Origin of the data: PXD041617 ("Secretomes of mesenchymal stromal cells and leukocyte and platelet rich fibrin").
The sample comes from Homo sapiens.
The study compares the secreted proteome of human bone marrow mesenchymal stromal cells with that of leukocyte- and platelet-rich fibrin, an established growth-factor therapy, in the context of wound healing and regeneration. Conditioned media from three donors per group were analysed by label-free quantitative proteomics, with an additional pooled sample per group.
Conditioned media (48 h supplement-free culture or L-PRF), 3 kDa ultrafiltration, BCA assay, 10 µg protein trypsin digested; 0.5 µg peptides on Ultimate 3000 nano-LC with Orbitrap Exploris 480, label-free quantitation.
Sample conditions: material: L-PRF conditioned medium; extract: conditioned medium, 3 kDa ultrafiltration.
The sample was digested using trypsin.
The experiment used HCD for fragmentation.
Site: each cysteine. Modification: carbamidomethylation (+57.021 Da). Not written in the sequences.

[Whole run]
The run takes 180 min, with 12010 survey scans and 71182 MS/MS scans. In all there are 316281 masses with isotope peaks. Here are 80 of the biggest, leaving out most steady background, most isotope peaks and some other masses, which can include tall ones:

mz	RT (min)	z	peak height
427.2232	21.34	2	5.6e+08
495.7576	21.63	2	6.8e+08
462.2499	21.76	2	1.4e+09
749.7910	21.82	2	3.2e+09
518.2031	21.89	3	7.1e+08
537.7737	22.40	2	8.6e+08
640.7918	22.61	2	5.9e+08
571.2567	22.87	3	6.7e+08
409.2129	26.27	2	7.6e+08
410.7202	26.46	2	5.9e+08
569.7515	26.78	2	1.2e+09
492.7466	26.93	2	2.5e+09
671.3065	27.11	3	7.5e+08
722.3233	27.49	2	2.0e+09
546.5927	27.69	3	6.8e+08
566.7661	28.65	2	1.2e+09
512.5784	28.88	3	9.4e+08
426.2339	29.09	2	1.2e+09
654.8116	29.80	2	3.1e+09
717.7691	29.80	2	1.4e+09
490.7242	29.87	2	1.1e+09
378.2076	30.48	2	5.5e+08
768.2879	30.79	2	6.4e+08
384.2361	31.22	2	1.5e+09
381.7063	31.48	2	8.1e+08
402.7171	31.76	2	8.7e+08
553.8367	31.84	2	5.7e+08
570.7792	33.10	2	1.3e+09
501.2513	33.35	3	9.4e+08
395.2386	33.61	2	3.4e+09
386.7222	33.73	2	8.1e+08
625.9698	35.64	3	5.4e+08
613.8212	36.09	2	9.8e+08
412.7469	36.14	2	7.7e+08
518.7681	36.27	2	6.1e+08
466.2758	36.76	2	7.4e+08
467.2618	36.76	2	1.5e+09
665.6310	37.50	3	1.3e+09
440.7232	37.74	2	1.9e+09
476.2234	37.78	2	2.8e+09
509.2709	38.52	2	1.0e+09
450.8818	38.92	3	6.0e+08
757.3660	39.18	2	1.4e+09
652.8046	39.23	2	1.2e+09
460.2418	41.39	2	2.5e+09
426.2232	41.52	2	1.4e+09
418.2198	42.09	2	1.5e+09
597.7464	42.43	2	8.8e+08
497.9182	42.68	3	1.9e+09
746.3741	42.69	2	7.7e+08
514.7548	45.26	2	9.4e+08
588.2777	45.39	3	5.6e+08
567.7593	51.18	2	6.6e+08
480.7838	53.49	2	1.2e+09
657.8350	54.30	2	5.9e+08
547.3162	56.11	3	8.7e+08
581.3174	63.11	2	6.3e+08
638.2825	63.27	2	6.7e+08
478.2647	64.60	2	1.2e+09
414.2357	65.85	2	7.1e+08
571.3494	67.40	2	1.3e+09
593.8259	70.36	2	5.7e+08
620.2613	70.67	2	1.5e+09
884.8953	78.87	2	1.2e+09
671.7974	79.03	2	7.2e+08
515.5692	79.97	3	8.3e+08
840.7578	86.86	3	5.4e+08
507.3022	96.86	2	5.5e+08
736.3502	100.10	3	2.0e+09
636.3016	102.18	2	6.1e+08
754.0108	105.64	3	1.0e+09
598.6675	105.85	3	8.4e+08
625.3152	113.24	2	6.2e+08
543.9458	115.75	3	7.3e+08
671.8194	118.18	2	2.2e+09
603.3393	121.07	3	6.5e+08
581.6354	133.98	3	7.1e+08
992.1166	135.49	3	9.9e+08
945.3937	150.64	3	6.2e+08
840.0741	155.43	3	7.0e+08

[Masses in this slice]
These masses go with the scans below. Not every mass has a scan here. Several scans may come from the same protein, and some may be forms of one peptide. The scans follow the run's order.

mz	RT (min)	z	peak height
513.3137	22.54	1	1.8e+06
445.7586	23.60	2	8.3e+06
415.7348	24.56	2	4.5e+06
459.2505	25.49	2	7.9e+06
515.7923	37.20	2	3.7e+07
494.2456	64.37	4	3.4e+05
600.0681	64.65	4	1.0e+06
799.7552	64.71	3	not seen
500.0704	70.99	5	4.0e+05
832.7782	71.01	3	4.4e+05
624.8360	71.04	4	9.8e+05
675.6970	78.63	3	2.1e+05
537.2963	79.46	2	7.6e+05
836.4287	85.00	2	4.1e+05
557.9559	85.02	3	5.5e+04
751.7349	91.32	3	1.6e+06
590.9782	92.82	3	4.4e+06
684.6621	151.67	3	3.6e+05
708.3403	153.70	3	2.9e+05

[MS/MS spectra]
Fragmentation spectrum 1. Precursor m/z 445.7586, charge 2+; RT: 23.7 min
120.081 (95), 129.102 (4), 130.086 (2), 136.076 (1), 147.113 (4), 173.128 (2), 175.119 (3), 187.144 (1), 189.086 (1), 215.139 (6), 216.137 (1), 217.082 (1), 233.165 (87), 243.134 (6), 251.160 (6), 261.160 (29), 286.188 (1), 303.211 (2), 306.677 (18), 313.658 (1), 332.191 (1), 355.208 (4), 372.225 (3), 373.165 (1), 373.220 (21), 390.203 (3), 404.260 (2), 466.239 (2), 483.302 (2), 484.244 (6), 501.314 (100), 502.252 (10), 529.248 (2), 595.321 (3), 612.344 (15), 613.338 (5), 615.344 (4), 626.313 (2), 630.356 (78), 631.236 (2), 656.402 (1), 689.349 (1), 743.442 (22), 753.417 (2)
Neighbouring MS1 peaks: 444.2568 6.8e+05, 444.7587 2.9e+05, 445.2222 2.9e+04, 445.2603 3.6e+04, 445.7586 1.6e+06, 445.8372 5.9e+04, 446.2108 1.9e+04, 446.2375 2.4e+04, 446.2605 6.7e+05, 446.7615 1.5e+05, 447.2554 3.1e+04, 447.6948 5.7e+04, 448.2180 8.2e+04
Interpretation: FLEPTRK
Match probability: 0.99
Peak labels: 147.113 y1+, 303.211 y2+, 404.260 y3+, 501.314 y4+, 251.160 y4++, 630.356 y5+, 743.442 y6+, 372.225 y6++, 261.160 b2+, 390.203 b3+, 129.102 y1-H2O+, 130.086 y1-NH3+, 286.188 y2-NH3+, 483.302 y4-H2O+, 612.344 y5-H2O+, 613.338 y5-NH3+, 306.677 y5-H2O++, 233.165 a2+, 215.139 internal-LE-CO, 243.134 internal-LE, 355.208 internal-PTR, 120.081 imm. F

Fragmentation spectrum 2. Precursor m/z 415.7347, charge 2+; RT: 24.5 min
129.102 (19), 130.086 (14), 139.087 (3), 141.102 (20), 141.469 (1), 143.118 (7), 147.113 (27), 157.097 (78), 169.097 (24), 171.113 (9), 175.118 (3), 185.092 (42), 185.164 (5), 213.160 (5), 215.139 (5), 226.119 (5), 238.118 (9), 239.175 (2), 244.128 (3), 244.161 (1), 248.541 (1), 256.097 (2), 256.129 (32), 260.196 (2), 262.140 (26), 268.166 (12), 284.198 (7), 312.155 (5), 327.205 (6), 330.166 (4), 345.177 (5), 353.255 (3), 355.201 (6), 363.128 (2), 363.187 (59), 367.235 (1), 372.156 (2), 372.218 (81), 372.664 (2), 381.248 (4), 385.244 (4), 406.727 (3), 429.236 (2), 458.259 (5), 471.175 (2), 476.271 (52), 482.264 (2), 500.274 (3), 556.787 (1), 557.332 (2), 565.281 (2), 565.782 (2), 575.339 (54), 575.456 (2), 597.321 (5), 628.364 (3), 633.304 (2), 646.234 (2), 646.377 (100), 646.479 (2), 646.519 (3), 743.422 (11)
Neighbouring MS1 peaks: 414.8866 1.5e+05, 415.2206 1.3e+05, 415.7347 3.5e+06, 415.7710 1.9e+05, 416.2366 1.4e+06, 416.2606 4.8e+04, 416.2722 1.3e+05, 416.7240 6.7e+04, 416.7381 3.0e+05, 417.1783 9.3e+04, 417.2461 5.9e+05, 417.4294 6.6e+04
Interpretation: SPAVITDK
Match probability: 0.99
Peak labels: 147.113 y1+, 262.140 y2+, 363.187 y3+, 476.271 y4+, 575.339 y5+, 646.377 y6+, 743.422 y7+, 372.218 y7++, 185.092 b2+, 256.129 b3+, 355.201 b4+, 129.102 y1-H2O+, 130.086 y1-NH3+, 244.128 y2-H2O+, 345.177 y3-H2O+, 458.259 y4-H2O+, 557.332 y5-H2O+, 628.364 y6-H2O+, 238.118 b3-H2O+, 157.097 a2+, 327.205 a4+, 406.727 prec-H2O++, 141.102 internal-PA-CO, 143.118 internal-AV-CO, 169.097 internal-PA, 171.113 internal-AV, 185.164 internal-VI-CO, 213.160 internal-VI, 215.139 internal-IT, 268.166 internal-PAV, 284.198 internal-AVI, 312.155 internal-ITD-H2O, 330.166 internal-ITD, 381.248 internal-PAVI, 385.244 internal-AVIT, 429.236 internal-VITD, 597.321 internal-PAVITD

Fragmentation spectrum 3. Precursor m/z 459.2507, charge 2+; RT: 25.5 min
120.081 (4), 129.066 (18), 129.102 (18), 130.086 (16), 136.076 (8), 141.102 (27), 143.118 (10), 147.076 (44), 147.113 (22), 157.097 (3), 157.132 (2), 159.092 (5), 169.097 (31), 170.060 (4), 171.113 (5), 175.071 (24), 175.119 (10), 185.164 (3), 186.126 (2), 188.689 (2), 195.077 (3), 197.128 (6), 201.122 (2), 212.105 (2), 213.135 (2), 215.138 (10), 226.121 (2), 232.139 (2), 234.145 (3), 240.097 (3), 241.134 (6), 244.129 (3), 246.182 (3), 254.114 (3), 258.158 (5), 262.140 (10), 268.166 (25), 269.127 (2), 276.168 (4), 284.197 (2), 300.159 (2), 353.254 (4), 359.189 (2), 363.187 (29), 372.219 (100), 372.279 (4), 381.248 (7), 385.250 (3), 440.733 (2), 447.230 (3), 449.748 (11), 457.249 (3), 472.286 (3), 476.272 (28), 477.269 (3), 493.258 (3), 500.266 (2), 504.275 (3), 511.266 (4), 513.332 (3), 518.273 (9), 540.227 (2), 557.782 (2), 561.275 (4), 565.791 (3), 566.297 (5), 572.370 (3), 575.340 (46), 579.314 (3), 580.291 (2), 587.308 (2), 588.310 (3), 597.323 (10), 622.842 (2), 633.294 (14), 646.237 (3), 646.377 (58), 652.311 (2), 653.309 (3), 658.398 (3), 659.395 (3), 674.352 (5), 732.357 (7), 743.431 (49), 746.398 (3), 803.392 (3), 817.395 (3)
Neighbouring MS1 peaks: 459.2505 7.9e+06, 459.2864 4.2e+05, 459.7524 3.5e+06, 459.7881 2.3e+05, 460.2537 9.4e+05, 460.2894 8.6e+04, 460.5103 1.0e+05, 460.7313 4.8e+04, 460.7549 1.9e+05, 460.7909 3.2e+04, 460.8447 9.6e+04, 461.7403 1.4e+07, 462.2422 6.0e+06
Relative to scan 2, this peptide measures about 87.03 Da heavier. The peaks in common include that scan's y1+, y2+, y3+, y4+, y5+, y6+, y7+ and y7++.
Interpretation: SSPAVITDK
Match probability: 0.99
Peak labels: 147.113 y1+, 262.140 y2+, 363.187 y3+, 476.272 y4+, 575.340 y5+, 646.377 y6+, 743.431 y7+, 372.219 y7++, 175.071 b2+, 129.102 y1-H2O+, 130.086 y1-NH3+, 254.114 b3-H2O+, 147.076 a2+, 244.129 a3+, 141.102 internal-PA-CO, 143.118 internal-AV-CO, 169.097 internal-PA, 171.113 internal-AV, 197.128 internal-IT-H2O, 215.138 internal-IT, 268.166 internal-PAV, 284.197 internal-AVI, 381.248 internal-PAVI, 597.323 internal-PAVITD

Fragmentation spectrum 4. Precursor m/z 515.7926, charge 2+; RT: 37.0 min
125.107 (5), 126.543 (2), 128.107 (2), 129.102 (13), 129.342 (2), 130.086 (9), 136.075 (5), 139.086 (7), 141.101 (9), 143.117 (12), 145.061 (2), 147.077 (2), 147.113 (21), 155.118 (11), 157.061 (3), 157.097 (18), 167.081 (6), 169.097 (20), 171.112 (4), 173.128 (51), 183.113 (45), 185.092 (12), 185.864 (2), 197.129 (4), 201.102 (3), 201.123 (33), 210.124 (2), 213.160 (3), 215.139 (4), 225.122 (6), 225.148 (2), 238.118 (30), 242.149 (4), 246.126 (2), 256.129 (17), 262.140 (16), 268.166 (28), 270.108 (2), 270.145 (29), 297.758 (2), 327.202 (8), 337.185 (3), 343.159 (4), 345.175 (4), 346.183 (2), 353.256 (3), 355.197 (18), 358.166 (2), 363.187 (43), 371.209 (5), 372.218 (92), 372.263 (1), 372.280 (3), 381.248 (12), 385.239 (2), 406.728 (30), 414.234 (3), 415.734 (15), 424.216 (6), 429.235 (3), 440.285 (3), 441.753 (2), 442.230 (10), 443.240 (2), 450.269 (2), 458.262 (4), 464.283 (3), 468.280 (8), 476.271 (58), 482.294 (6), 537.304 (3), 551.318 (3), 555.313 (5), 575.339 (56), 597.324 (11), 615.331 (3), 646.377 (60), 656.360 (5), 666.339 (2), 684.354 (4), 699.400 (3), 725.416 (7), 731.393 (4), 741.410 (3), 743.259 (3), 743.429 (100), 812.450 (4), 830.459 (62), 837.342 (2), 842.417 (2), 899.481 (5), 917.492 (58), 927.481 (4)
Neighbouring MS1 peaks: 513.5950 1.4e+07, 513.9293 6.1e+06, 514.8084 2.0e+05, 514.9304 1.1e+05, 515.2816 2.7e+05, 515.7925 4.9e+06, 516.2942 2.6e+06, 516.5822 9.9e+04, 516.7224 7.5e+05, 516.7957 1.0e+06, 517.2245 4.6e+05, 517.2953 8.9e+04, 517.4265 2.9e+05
Against scan 3, the neutral mass is about 113.08 Da heavier. Shared peaks include that scan's y1+, y2+, y3+, y4+, y5+, y6+, y7+ and y7++.
Interpretation: LSSPAVITDK
Match probability: 0.99
Peak labels: 147.113 y1+, 262.140 y2+, 363.187 y3+, 476.271 y4+, 575.339 y5+, 646.377 y6+, 743.429 y7+, 372.218 y7++, 830.459 y8+, 415.734 y8++, 917.492 y9+, 201.123 b2+, 555.313 b6+, 129.102 y1-H2O+, 130.086 y1-NH3+, 345.175 y3-H2O+, 458.262 y4-H2O+, 725.416 y7-H2O+, 812.450 y8-H2O+, 406.728 y8-H2O++, 899.481 y9-H2O+, 183.113 b2-H2O+, 270.145 b3-H2O+, 537.304 b6-H2O+, 173.128 a2+, 141.101 internal-PA-CO, 143.117 internal-AV-CO, 157.097 internal-SP-CO, 167.081 internal-SP-H2O, 169.097 internal-PA, 171.112 internal-AV, 185.092 internal-SP, 197.129 internal-IT-H2O, 213.160 internal-VI, 215.139 internal-IT, 238.118 internal-SPA-H2O, 256.129 internal-SPA, 268.166 internal-PAV, 343.159 internal-SSPA, 355.197 internal-SPAV, 381.248 internal-PAVI, 429.235 internal-VITD, 482.294 internal-PAVIT, 597.324 internal-PAVITD

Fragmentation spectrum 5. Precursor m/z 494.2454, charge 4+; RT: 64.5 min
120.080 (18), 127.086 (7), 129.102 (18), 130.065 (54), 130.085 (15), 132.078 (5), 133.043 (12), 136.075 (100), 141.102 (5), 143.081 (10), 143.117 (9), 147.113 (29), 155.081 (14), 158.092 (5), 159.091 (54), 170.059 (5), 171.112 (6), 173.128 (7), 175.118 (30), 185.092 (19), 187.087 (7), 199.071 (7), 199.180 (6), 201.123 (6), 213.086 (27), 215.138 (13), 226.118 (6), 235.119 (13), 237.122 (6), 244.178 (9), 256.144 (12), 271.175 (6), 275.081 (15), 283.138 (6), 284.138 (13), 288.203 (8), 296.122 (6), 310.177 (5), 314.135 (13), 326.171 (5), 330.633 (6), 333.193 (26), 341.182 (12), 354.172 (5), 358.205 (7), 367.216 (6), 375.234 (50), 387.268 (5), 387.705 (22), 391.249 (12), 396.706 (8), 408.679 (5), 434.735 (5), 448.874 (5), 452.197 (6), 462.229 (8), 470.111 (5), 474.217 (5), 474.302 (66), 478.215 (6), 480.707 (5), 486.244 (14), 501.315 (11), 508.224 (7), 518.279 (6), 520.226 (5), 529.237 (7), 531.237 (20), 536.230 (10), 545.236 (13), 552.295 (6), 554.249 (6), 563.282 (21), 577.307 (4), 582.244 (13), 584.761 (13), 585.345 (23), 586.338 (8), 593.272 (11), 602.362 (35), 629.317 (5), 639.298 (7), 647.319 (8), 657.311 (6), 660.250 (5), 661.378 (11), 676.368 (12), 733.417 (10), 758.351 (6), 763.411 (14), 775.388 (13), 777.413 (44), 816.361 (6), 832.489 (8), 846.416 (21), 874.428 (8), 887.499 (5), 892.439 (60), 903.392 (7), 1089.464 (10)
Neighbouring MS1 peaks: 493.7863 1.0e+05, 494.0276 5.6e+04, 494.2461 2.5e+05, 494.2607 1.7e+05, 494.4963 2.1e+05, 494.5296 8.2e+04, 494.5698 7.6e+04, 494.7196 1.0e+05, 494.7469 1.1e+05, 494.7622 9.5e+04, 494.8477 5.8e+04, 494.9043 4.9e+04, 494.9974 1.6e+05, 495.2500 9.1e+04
Interpretation: GGCVAHPHSWPWQVSLR
Match probability: 0.99
Peak labels: 175.118 y1+, 288.203 y2+, 375.234 y3+, 474.302 y4+, 602.362 y5+, 275.081 b3+, 582.244 b6+, 816.361 b8+, 408.679 b8++, 903.392 b9+, 452.197 b9++, 1089.464 b10+, 545.236 b10++, 158.092 y1-NH3+, 271.175 y2-NH3+, 358.205 y3-NH3+, 434.735 y7-NH3++, 536.230 b10-H2O++, 584.761 b11-H2O++, 554.249 a6+, 133.043 imm. C(cam), 159.091 imm. W

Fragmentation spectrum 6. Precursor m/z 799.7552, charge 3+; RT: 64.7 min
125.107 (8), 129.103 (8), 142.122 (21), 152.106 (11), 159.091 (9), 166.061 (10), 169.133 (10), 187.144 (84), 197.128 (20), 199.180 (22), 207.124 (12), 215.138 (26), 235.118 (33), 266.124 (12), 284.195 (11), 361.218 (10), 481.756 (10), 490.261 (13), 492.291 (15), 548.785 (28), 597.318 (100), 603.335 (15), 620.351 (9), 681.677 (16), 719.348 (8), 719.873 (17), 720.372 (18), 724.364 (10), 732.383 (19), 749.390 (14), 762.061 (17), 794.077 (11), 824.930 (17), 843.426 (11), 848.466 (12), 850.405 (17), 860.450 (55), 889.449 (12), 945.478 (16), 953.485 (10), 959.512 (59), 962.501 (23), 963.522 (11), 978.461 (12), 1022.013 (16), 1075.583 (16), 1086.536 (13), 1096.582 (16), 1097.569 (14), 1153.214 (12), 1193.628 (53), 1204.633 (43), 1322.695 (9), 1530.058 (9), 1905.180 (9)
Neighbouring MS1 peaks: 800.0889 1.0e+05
Interpretation: ILGAHQEVNLEPHVQEIEVSR
Match probability: 0.99
Peak labels: 361.218 y3+, 490.261 y4+, 603.335 y5+, 732.383 y6+, 860.450 y7+, 959.512 y8+, 1096.582 y9+, 548.785 y9++, 1193.628 y10+, 597.318 y10++, 824.930 y14++, 889.449 y15++, 953.485 y16++, 1022.013 y17++, 724.364 y19+++, 762.061 y20+++, 284.195 b3+, 492.291 b5+, 620.351 b6+, 749.390 b7+, 848.466 b8+, 962.501 b9+, 481.756 b9++, 1075.583 b10+, 1204.633 b11+, 719.873 b13++, 843.426 y7-NH3+, 945.478 b9-NH3+, 199.180 a2+, 794.077 prec-NH3+++, 207.124 internal-PH-CO, 235.118 internal-PH, 266.124 internal-HQ, 720.372 b13++ iso1

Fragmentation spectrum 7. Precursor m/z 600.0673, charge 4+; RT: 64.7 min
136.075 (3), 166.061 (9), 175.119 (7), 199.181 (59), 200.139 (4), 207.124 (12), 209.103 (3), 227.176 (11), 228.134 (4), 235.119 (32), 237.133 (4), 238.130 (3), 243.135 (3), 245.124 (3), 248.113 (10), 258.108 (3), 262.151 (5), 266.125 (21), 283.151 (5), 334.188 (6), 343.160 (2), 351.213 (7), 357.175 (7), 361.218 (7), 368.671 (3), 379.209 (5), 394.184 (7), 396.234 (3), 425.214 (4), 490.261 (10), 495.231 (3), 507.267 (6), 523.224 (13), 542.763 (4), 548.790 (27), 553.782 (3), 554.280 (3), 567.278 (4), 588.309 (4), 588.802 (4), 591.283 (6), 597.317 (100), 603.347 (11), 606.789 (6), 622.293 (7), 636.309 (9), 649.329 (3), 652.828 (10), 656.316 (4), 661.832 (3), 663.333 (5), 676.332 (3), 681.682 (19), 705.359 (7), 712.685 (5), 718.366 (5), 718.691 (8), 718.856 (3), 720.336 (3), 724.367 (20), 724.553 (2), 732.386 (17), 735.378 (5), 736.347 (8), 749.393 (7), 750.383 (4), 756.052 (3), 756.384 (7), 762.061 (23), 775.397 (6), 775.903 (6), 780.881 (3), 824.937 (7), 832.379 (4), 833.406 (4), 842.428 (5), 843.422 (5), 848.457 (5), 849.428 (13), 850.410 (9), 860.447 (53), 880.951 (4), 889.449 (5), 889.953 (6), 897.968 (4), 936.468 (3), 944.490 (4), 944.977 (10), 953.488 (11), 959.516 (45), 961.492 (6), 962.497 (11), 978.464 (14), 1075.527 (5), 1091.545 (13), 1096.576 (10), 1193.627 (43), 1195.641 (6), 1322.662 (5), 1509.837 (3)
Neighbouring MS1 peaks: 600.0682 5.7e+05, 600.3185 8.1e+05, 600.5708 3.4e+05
The same neutral mass as scan 6, at another charge and at about the same time. Recurring here: that scan's y9++, y10+, y10++, y14++, y15++, y16++, y19+++ and y20+++.
Interpretation: ILGAHQEVNLEPHVQEIEVSR
Match probability: 0.99
Peak labels: 175.119 y1+, 262.151 y2+, 361.218 y3+, 490.261 y4+, 603.347 y5+, 732.386 y6+, 860.447 y7+, 959.516 y8+, 1096.576 y9+, 548.790 y9++, 1193.627 y10+, 597.317 y10++, 1322.662 y11+, 661.832 y11++, 775.397 y13++, 824.937 y14++, 889.449 y15++, 953.488 y16++, 681.682 y17+++, 705.359 y18+++, 724.367 y19+++, 762.061 y20+++, 227.176 b2+, 749.393 b7+, 848.457 b8+, 962.497 b9+, 897.968 b16++, 245.124 y2-NH3+, 842.428 y7-H2O+, 843.422 y7-NH3+, 588.309 y10-H2O++, 588.802 y10-NH3++, 652.828 y11-H2O++, 880.951 y15-NH3++, 944.977 y16-NH3++, 944.490 b9-H2O+, 199.181 a2+, 200.139 internal-NL-CO, 207.124 internal-PH-CO, 209.103 internal-AH, 228.134 internal-NL, 235.119 internal-PH, 237.133 internal-HV, 238.130 internal-HQ-CO, 243.135 internal-LE, 258.108 internal-QE, 266.125 internal-HQ, 334.188 internal-PHV, 343.160 internal-EVN, 357.175 internal-QEV, 379.209 internal-LGAH, 394.184 internal-GAHQ, 775.903 y13++ iso1, 889.953 y15++ iso1

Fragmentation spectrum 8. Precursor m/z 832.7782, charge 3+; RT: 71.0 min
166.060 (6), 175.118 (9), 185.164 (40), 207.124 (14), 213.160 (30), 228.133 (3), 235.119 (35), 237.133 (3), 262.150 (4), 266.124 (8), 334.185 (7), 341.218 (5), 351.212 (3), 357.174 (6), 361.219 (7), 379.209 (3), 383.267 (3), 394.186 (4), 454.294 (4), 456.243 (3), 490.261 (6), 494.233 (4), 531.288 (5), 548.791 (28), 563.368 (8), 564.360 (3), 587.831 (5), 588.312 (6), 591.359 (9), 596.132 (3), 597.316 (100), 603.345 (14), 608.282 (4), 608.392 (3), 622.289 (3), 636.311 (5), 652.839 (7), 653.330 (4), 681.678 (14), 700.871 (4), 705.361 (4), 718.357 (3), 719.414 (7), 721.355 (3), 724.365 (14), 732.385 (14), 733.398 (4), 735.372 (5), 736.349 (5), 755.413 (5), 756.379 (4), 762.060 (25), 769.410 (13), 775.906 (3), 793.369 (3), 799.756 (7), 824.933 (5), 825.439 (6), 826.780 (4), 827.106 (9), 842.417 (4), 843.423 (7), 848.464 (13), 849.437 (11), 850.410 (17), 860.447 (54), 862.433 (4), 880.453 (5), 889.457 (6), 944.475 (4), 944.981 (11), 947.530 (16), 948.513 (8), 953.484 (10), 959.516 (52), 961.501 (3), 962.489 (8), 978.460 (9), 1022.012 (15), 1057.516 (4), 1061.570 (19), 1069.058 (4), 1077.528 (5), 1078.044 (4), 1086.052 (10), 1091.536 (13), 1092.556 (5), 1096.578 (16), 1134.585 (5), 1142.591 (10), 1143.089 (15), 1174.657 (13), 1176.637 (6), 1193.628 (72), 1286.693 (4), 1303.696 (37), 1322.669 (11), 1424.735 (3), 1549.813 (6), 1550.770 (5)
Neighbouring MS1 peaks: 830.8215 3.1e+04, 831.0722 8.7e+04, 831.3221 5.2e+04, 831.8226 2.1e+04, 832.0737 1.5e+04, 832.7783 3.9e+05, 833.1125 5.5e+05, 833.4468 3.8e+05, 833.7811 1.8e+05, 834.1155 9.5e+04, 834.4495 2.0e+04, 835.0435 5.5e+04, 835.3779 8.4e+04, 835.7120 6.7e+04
Relative to scan 6, the neutral mass is about 99.07 Da heavier. Recurring here: that scan's y10+, y10++, y14++, y15++, y16++, y17++, y19+++ and y20+++. Shifted by that mass: scan 6's b3+ to 383.267 (b4+ here), b5+ to 591.359 (b6+ here), b6+ to 719.414 (b7+ here), b7+ to 848.464 (b8+ here), b8+ to 947.530 (b9+ here).
Interpretation: VILGAHQEVNLEPHVQEIEVSR
Match probability: 0.99
Peak labels: 175.118 y1+, 262.150 y2+, 361.219 y3+, 490.261 y4+, 603.345 y5+, 732.385 y6+, 860.447 y7+, 959.516 y8+, 1096.578 y9+, 548.791 y9++, 1193.628 y10+, 597.316 y10++, 1322.669 y11+, 1549.813 y13+, 824.933 y14++, 889.457 y15++, 953.484 y16++, 1022.012 y17++, 1086.052 y19++, 724.365 y19+++, 1142.591 y20++, 762.060 y20+++, 799.756 y21+++, 213.160 b2+, 383.267 b4+, 454.294 b5+, 591.359 b6+, 719.414 b7+, 848.464 b8+, 947.530 b9+, 1061.570 b10+, 531.288 b10++, 1174.657 b11+, 587.831 b11++, 1303.696 b12+, 700.871 b13++, 769.410 b14++, 843.423 y7-NH3+, 588.312 y10-H2O++, 652.839 y11-H2O++, 653.330 y11-NH3++, 880.453 y15-H2O++, 944.475 y16-H2O++, 944.981 y16-NH3++, 1077.528 y19-NH3++, 351.212 b7-H2O++, 1286.693 b12-NH3+, 185.164 a2+, 563.368 a6+, 826.780 prec-H2O+++, 827.106 prec-NH3+++, 207.124 internal-PH-CO, 228.133 internal-NL, 235.119 internal-PH, 237.133 internal-HV, 266.124 internal-HQ, 334.185 internal-PHV, 357.174 internal-QEV, 379.209 internal-LGAH, 394.186 internal-GAHQ, 456.243 internal-EVNL, 494.233 internal-HQEV, 825.439 y14++ iso1, 1143.089 y20++ iso1

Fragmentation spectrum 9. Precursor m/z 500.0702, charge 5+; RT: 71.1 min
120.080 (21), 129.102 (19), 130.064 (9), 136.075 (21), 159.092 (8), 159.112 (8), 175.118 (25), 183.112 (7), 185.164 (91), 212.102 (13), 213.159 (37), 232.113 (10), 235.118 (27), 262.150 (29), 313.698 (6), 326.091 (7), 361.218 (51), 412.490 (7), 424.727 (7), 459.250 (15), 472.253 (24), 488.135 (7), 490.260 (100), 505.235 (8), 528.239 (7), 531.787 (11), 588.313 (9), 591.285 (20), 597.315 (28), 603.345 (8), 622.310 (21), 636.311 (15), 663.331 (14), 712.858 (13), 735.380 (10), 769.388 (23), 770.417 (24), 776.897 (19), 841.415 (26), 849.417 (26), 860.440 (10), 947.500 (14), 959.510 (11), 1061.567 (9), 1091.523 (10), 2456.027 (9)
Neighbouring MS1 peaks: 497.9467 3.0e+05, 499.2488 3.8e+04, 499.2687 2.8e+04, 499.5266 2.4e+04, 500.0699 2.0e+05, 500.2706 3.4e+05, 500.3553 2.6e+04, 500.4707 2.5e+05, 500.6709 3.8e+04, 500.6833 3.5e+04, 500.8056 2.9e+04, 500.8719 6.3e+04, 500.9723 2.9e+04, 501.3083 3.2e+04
The same neutral mass as scan 8, at another charge and at about the same time. Shared peaks include that scan's y1+, y2+, y3+, y4+, y5+, y7+, y8+ and y10++.
Interpretation: VILGAHQEVNLEPHVQEIEVSR
Match probability: 0.99
Peak labels: 175.118 y1+, 262.150 y2+, 361.218 y3+, 490.260 y4+, 603.345 y5+, 860.440 y7+, 959.510 y8+, 597.315 y10++, 213.159 b2+, 424.727 b8++, 1061.567 b10+, 947.500 b17++, 472.253 y4-H2O+, 588.313 y10-H2O++, 185.164 a2+, 235.118 internal-PH, 591.285 internal-PHVQE

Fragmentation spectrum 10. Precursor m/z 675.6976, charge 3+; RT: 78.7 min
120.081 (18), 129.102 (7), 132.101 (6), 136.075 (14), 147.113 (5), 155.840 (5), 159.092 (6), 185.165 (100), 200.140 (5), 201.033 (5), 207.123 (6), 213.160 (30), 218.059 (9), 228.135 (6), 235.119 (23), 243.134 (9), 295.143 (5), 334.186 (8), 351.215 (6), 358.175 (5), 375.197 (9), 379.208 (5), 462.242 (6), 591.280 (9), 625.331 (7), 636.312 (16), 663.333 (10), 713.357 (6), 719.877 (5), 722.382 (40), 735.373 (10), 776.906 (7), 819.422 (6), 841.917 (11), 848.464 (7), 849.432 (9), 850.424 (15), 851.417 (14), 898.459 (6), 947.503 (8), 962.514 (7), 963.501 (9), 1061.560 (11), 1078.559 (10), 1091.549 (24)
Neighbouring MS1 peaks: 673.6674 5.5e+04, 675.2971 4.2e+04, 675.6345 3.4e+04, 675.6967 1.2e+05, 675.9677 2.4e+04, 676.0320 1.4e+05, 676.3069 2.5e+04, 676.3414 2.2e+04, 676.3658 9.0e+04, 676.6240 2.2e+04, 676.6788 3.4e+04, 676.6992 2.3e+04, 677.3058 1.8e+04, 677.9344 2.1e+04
Compared with scan 8, the neutral mass is about 471.24 Da lighter. Shared peaks include scan 8's b2+, b8+ and b10+. Shifted by that mass: scan 8's y5+ to 132.101 (y1+ here), y9+ to 625.331 (y5+ here), y10+ to 722.382 (y6+ here), y11+ to 851.417 (y7+ here), y13+ to 1078.559 (y9+ here).
Interpretation: VILGAHQEVNLEPHVQEI
Match probability: 0.99
Peak labels: 132.101 y1+, 625.331 y5+, 722.382 y6+, 851.417 y7+, 1078.559 y9+, 850.424 y15++, 963.501 y17++, 213.160 b2+, 848.464 b8+, 1061.560 b10+, 947.503 b17++, 243.134 y2-H2O+, 841.917 y15-NH3++, 898.459 y16-NH3++, 351.215 b7-H2O++, 185.165 a2+, 200.140 internal-NL-CO, 207.123 internal-PH-CO, 228.135 internal-NL, 235.119 internal-PH, 334.186 internal-PHV, 379.208 internal-LGAH, 462.242 internal-PHVQ

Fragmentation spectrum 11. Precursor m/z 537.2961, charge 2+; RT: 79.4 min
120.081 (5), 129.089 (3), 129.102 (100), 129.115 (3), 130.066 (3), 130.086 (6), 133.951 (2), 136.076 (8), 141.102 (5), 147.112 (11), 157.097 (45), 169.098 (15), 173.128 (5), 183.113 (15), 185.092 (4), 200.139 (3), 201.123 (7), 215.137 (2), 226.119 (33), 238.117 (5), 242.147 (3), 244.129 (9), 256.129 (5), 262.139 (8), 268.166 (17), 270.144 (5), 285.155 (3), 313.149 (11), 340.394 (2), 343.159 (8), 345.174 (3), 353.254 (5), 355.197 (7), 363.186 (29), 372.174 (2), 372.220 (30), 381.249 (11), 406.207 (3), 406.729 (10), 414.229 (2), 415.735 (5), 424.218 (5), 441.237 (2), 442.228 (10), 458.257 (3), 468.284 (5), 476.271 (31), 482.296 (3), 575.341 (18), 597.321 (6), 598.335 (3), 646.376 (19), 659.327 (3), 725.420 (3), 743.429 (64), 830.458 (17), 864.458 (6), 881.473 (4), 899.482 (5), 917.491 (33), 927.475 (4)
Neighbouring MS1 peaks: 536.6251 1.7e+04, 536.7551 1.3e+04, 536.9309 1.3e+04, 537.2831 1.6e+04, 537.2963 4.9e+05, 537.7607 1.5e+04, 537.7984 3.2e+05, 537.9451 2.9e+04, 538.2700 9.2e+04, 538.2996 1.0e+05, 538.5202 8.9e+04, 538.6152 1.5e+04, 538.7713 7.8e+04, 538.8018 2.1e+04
Relative to scan 4, this peptide measures about 43.01 Da heavier. The peaks in common include that scan's y4+, y5+, y6+, y7+, y7++, y8+, y8++ and y9+. Moved by the same mass: scan 4's b2+ to 244.129.
Interpretation: (+43.01)-LSSPAVITDK
Match probability: 0.85
Close rivals: something else (0.15)
Peak labels: 147.112 y1+, 262.139 y2+, 363.186 y3+, 476.271 y4+, 575.341 y5+, 646.376 y6+, 743.429 y7+, 372.220 y7++, 830.458 y8+, 415.735 y8++, 917.491 y9+, 157.097 b1+, 244.129 b2+, 927.475 b9+, 130.086 y1-NH3+, 345.174 y3-H2O+, 458.257 y4-H2O+, 725.420 y7-H2O+, 406.729 y8-H2O++, 899.482 y9-H2O+, 226.119 b2-H2O+, 313.149 b3-H2O+, 129.102 a1+, 141.102 internal-PA-CO, 169.098 internal-PA, 185.092 internal-SP, 215.137 internal-IT, 238.117 internal-SPA-H2O, 256.129 internal-SPA, 268.166 internal-PAV, 343.159 internal-SSPA, 355.197 internal-SPAV, 381.249 internal-PAVI, 482.296 internal-PAVIT, 597.321 internal-PAVITD

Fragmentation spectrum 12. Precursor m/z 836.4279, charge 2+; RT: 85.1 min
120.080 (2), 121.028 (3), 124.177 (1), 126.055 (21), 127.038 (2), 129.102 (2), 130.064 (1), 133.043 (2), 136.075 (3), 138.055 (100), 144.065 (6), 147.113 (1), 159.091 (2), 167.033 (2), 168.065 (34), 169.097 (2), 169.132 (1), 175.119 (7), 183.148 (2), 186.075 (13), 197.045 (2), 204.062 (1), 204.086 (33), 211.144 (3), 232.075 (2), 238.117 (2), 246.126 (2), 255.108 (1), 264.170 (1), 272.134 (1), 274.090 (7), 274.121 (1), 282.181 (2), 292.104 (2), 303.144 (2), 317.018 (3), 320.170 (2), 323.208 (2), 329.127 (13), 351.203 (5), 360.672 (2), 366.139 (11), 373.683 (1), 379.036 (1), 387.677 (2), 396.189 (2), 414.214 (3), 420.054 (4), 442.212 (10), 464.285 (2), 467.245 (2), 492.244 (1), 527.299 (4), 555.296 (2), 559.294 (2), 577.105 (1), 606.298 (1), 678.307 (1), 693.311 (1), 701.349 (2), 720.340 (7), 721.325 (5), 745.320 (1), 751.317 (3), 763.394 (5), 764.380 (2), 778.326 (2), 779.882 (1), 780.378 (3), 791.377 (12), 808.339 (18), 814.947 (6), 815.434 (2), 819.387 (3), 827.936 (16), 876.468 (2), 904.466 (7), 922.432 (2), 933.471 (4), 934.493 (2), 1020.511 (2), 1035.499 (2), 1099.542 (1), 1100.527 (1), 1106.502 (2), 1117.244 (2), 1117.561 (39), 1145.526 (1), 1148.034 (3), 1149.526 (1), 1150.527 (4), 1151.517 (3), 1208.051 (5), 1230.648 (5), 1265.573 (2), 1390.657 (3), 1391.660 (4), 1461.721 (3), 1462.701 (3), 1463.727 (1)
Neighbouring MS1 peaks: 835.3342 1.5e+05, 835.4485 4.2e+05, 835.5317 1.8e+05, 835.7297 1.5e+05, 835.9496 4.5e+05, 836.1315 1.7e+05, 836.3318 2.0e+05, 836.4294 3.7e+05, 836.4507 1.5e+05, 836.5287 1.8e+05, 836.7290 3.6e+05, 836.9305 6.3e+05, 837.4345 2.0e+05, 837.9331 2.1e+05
Interpretation: IPACLPSPNYVVADR
Match probability: 0.99
Peak labels: 175.119 y1+, 933.471 y8+, 467.245 y8++, 1020.511 y9+, 1117.561 y10+, 1230.648 y11+, 1461.721 y13+, 779.882 y14++, 211.144 b2+, 282.181 b3+, 442.212 b4+, 555.296 b5+, 272.134 y2-H2O+, 1099.542 y10-H2O+, 1100.527 y10-NH3+, 264.170 b3-H2O+, 183.148 a2+, 414.214 a4+, 527.299 a5+, 133.043 imm. C(cam), 136.075 imm. Y

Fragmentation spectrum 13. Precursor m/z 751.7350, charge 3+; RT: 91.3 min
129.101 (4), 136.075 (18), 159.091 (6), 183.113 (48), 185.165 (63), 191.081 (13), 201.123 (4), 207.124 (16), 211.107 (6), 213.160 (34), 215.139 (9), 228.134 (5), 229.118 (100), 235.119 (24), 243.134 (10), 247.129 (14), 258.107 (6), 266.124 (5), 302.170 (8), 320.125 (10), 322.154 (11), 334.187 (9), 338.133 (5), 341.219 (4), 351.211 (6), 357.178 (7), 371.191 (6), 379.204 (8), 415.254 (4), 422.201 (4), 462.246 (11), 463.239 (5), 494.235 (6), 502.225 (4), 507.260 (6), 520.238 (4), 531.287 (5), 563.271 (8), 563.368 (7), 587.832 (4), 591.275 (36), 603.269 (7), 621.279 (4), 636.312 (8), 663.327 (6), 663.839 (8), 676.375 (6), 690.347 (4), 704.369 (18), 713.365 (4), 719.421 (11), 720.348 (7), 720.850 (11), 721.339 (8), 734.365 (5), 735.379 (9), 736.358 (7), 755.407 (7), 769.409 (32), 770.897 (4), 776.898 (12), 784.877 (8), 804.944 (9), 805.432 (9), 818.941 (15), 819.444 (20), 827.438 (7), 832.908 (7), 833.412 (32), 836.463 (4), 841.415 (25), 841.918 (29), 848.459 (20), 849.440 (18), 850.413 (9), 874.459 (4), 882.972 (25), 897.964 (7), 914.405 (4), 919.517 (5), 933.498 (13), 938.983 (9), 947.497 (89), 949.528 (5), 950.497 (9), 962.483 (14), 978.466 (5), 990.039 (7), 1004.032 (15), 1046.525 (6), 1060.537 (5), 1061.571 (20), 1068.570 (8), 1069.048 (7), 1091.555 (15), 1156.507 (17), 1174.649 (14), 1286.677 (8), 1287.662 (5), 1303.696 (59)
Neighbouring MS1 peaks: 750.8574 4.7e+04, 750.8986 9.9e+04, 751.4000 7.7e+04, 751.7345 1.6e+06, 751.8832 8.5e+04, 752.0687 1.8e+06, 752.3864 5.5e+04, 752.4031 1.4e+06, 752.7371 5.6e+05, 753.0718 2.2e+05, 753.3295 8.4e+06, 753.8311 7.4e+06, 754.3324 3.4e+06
Relative to scan 10, the neutral mass is about 228.11 Da heavier. The peaks in common include scan 10's b2+, b8+, b10+ and b17++. Shifted by that mass: that scan's y6+ to 950.497 (y8+ here).
Interpretation: VILGAHQEVNLEPHVQEIEV
Match probability: 0.99
Peak labels: 247.129 y2+, 950.497 y8+, 213.160 b2+, 719.421 b7+, 848.459 b8+, 1061.571 b10+, 531.287 b10++, 1174.649 b11+, 587.832 b11++, 1303.696 b12+, 769.409 b14++, 818.941 b15++, 882.972 b16++, 947.497 b17++, 1004.032 b18++, 1068.570 b19++, 229.118 y2-H2O+, 1069.048 y19-NH3++, 351.211 b7-H2O++, 1286.677 b12-NH3+, 874.459 b16-NH3++, 938.983 b17-NH3++, 185.165 a2+, 207.124 internal-PH-CO, 215.139 internal-LE-CO, 228.134 internal-NL, 235.119 internal-PH, 243.134 internal-LE, 258.107 internal-QE, 266.124 internal-HQ, 334.187 internal-PHV, 357.178 internal-QEV, 371.191 internal-QEI, 462.246 internal-PHVQ, 494.235 internal-HQEV, 704.369 internal-PHVQEI, 819.444 b15++ iso1

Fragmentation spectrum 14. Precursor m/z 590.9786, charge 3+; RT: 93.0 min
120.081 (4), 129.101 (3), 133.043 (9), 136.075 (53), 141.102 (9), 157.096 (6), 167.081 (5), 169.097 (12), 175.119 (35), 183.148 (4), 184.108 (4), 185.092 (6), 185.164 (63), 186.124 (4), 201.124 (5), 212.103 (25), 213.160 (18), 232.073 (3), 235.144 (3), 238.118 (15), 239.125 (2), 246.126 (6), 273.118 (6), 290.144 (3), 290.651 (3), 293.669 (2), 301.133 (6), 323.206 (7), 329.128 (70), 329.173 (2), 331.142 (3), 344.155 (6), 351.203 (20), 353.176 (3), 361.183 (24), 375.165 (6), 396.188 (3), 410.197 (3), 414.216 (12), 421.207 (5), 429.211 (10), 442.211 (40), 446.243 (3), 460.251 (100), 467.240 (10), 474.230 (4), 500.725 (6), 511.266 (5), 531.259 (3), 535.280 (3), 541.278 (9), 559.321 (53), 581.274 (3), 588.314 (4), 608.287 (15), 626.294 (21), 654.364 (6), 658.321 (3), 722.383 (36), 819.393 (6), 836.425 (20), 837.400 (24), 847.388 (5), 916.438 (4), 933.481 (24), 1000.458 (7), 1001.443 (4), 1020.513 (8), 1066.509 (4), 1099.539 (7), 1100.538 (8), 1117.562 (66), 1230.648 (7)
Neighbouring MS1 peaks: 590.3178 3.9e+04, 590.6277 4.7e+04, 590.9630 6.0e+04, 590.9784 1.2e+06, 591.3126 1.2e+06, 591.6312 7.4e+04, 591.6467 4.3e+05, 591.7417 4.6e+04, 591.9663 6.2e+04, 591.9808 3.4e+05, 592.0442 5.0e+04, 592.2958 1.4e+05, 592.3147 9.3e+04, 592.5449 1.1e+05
Compared with scan 12, the neutral mass is about 99.07 Da heavier. The peaks in common include scan 12's y1+, y8+, y8++, y9+, y10+ and y11+. Shifted by that mass: scan 12's b4+ to 541.278 (b5+ here), b5+ to 654.364 (b6+ here).
Interpretation: VIPACLPSPNYVVADR
Match probability: 0.99
Peak labels: 175.119 y1+, 290.144 y2+, 361.183 y3+, 460.251 y4+, 559.321 y5+, 722.383 y6+, 836.425 y7+, 933.481 y8+, 467.240 y8++, 1020.513 y9+, 1117.562 y10+, 1230.648 y11+, 213.160 b2+, 541.278 b5+, 654.364 b6+, 273.118 y2-NH3+, 344.155 y3-NH3+, 819.393 y7-NH3+, 1100.538 y10-NH3+, 185.164 a2+, 141.102 internal-PA-CO, 157.096 internal-PS-CO, 167.081 internal-PS-H2O, 169.097 internal-PA, 184.108 internal-PN-CO, 185.092 internal-PS, 212.103 internal-PN, 232.073 internal-AC, 329.128 internal-PAC, 375.165 internal-PNY, 396.188 internal-PSPN, 442.211 internal-IPAC, 626.294 internal-PACLPS, 658.321 internal-PSPNYV, 133.043 imm. C(cam), 136.075 imm. Y

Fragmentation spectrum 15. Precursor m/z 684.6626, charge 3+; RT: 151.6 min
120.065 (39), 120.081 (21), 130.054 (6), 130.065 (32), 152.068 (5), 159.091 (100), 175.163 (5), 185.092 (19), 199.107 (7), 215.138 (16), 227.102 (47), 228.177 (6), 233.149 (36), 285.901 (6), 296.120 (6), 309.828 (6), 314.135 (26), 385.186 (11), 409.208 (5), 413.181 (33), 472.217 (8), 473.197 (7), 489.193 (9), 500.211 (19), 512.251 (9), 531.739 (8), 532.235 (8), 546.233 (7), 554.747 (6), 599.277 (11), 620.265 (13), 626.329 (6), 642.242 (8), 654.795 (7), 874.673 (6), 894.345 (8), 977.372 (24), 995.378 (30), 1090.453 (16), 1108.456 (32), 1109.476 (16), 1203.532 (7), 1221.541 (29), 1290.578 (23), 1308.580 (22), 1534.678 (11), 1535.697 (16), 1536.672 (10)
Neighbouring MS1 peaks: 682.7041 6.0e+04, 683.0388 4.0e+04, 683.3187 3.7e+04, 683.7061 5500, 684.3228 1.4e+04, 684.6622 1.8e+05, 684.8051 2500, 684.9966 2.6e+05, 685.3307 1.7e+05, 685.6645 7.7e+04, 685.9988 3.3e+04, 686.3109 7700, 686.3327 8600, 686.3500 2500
Interpretation: FGMHFCGGTLISPEWVLT
Match probability: 0.99
Peak labels: 120.065 y1+, 233.149 y2+, 473.197 b4+, 620.265 b5+, 894.345 b8+, 995.378 b9+, 1108.456 b10+, 554.747 b10++, 1221.541 b11+, 1308.580 b12+, 654.795 b12++, 1534.678 b14+, 215.138 y2-H2O+, 977.372 b9-H2O+, 489.193 b9-H2O++, 1090.453 b10-H2O+, 1203.532 b11-H2O+, 1290.578 b12-H2O+, 185.092 internal-SP, 199.107 internal-PE-CO, 227.102 internal-PE, 314.135 internal-SPE, 413.181 internal-PEW, 500.211 internal-SPEW, 512.251 internal-PEWV, 120.081 imm. F, 159.091 imm. W

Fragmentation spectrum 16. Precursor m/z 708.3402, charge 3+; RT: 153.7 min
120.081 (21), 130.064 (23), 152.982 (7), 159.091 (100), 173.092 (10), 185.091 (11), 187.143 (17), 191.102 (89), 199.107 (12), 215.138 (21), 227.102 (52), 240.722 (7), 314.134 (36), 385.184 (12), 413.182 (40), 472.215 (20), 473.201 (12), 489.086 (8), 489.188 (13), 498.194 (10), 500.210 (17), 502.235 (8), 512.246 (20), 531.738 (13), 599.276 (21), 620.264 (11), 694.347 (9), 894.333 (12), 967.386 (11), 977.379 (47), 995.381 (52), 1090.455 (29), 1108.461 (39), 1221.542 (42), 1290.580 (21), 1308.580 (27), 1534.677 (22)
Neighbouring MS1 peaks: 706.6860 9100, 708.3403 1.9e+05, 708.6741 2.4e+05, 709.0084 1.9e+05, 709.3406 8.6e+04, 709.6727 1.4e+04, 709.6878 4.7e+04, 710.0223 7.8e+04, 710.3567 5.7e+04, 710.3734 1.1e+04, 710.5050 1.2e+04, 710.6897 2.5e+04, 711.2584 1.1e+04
Against scan 15, the neutral mass is about 71.03 Da heavier. Shared peaks include scan 15's b4+, b5+, b8+, b9+, b10+, b11+, b12+ and b14+. Moved by the same mass: that scan's y1+ to 191.102 (y2+ here).
Interpretation: FGMHFCGGTLISPEWVLTA
Match probability: 0.99
Peak labels: 191.102 y2+, 473.201 b4+, 620.264 b5+, 894.333 b8+, 995.381 b9+, 498.194 b9++, 1108.461 b10+, 1221.542 b11+, 1308.580 b12+, 1534.677 b14+, 173.092 y2-H2O+, 977.379 b9-H2O+, 489.188 b9-H2O++, 1090.455 b10-H2O+, 1290.580 b12-H2O+, 967.386 a9+, 185.091 internal-SP, 187.143 internal-TL-CO, 199.107 internal-PE-CO, 215.138 internal-TL, 227.102 internal-PE, 314.134 internal-SPE, 413.182 internal-PEW, 500.210 internal-SPEW, 512.246 internal-PEWV, 120.081 imm. F, 159.091 imm. W

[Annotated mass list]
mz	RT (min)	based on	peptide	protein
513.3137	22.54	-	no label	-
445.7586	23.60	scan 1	FLEPTRK	PLG
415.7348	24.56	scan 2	SPAVITDK	PLG
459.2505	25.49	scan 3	SSPAVITDK	PLG
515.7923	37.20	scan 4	LSSPAVITDK	PLG
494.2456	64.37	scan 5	GGCVAHPHSWPWQVSLR	PLG (or a close relative)
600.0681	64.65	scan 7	ILGAHQEVNLEPHVQEIEVSR	PLG
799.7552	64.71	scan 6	ILGAHQEVNLEPHVQEIEVSR	PLG
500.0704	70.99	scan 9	VILGAHQEVNLEPHVQEIEVSR	PLG
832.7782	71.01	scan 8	VILGAHQEVNLEPHVQEIEVSR	PLG
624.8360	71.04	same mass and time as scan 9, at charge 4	VILGAHQEVNLEPHVQEIEVSR	PLG
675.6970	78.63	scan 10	VILGAHQEVNLEPHVQEI	PLG
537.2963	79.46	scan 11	(+43.01)-LSSPAVITDK	PLG
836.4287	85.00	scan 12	IPACLPSPNYVVADR	PLG
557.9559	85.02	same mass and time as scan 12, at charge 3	IPACLPSPNYVVADR	PLG
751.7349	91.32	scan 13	VILGAHQEVNLEPHVQEIEV	PLG
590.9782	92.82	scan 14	VIPACLPSPNYVVADR	PLG
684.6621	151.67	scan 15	FGMHFCGGTLISPEWVLT	PLG
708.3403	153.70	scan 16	FGMHFCGGTLISPEWVLTA	PLG

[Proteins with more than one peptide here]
- Scans 1, 2, 3, 4, 5, 6, 7, 8, 9, 10, 11, 12, 13, 14, 15 and 16: 13 peptides of Plasminogen (PLG, P00747). These scans cover residues 583-599, 602-620, 635-656, 658-664 and 671-696 of its 810 residues. 1 of the peptides could also come from a close relative.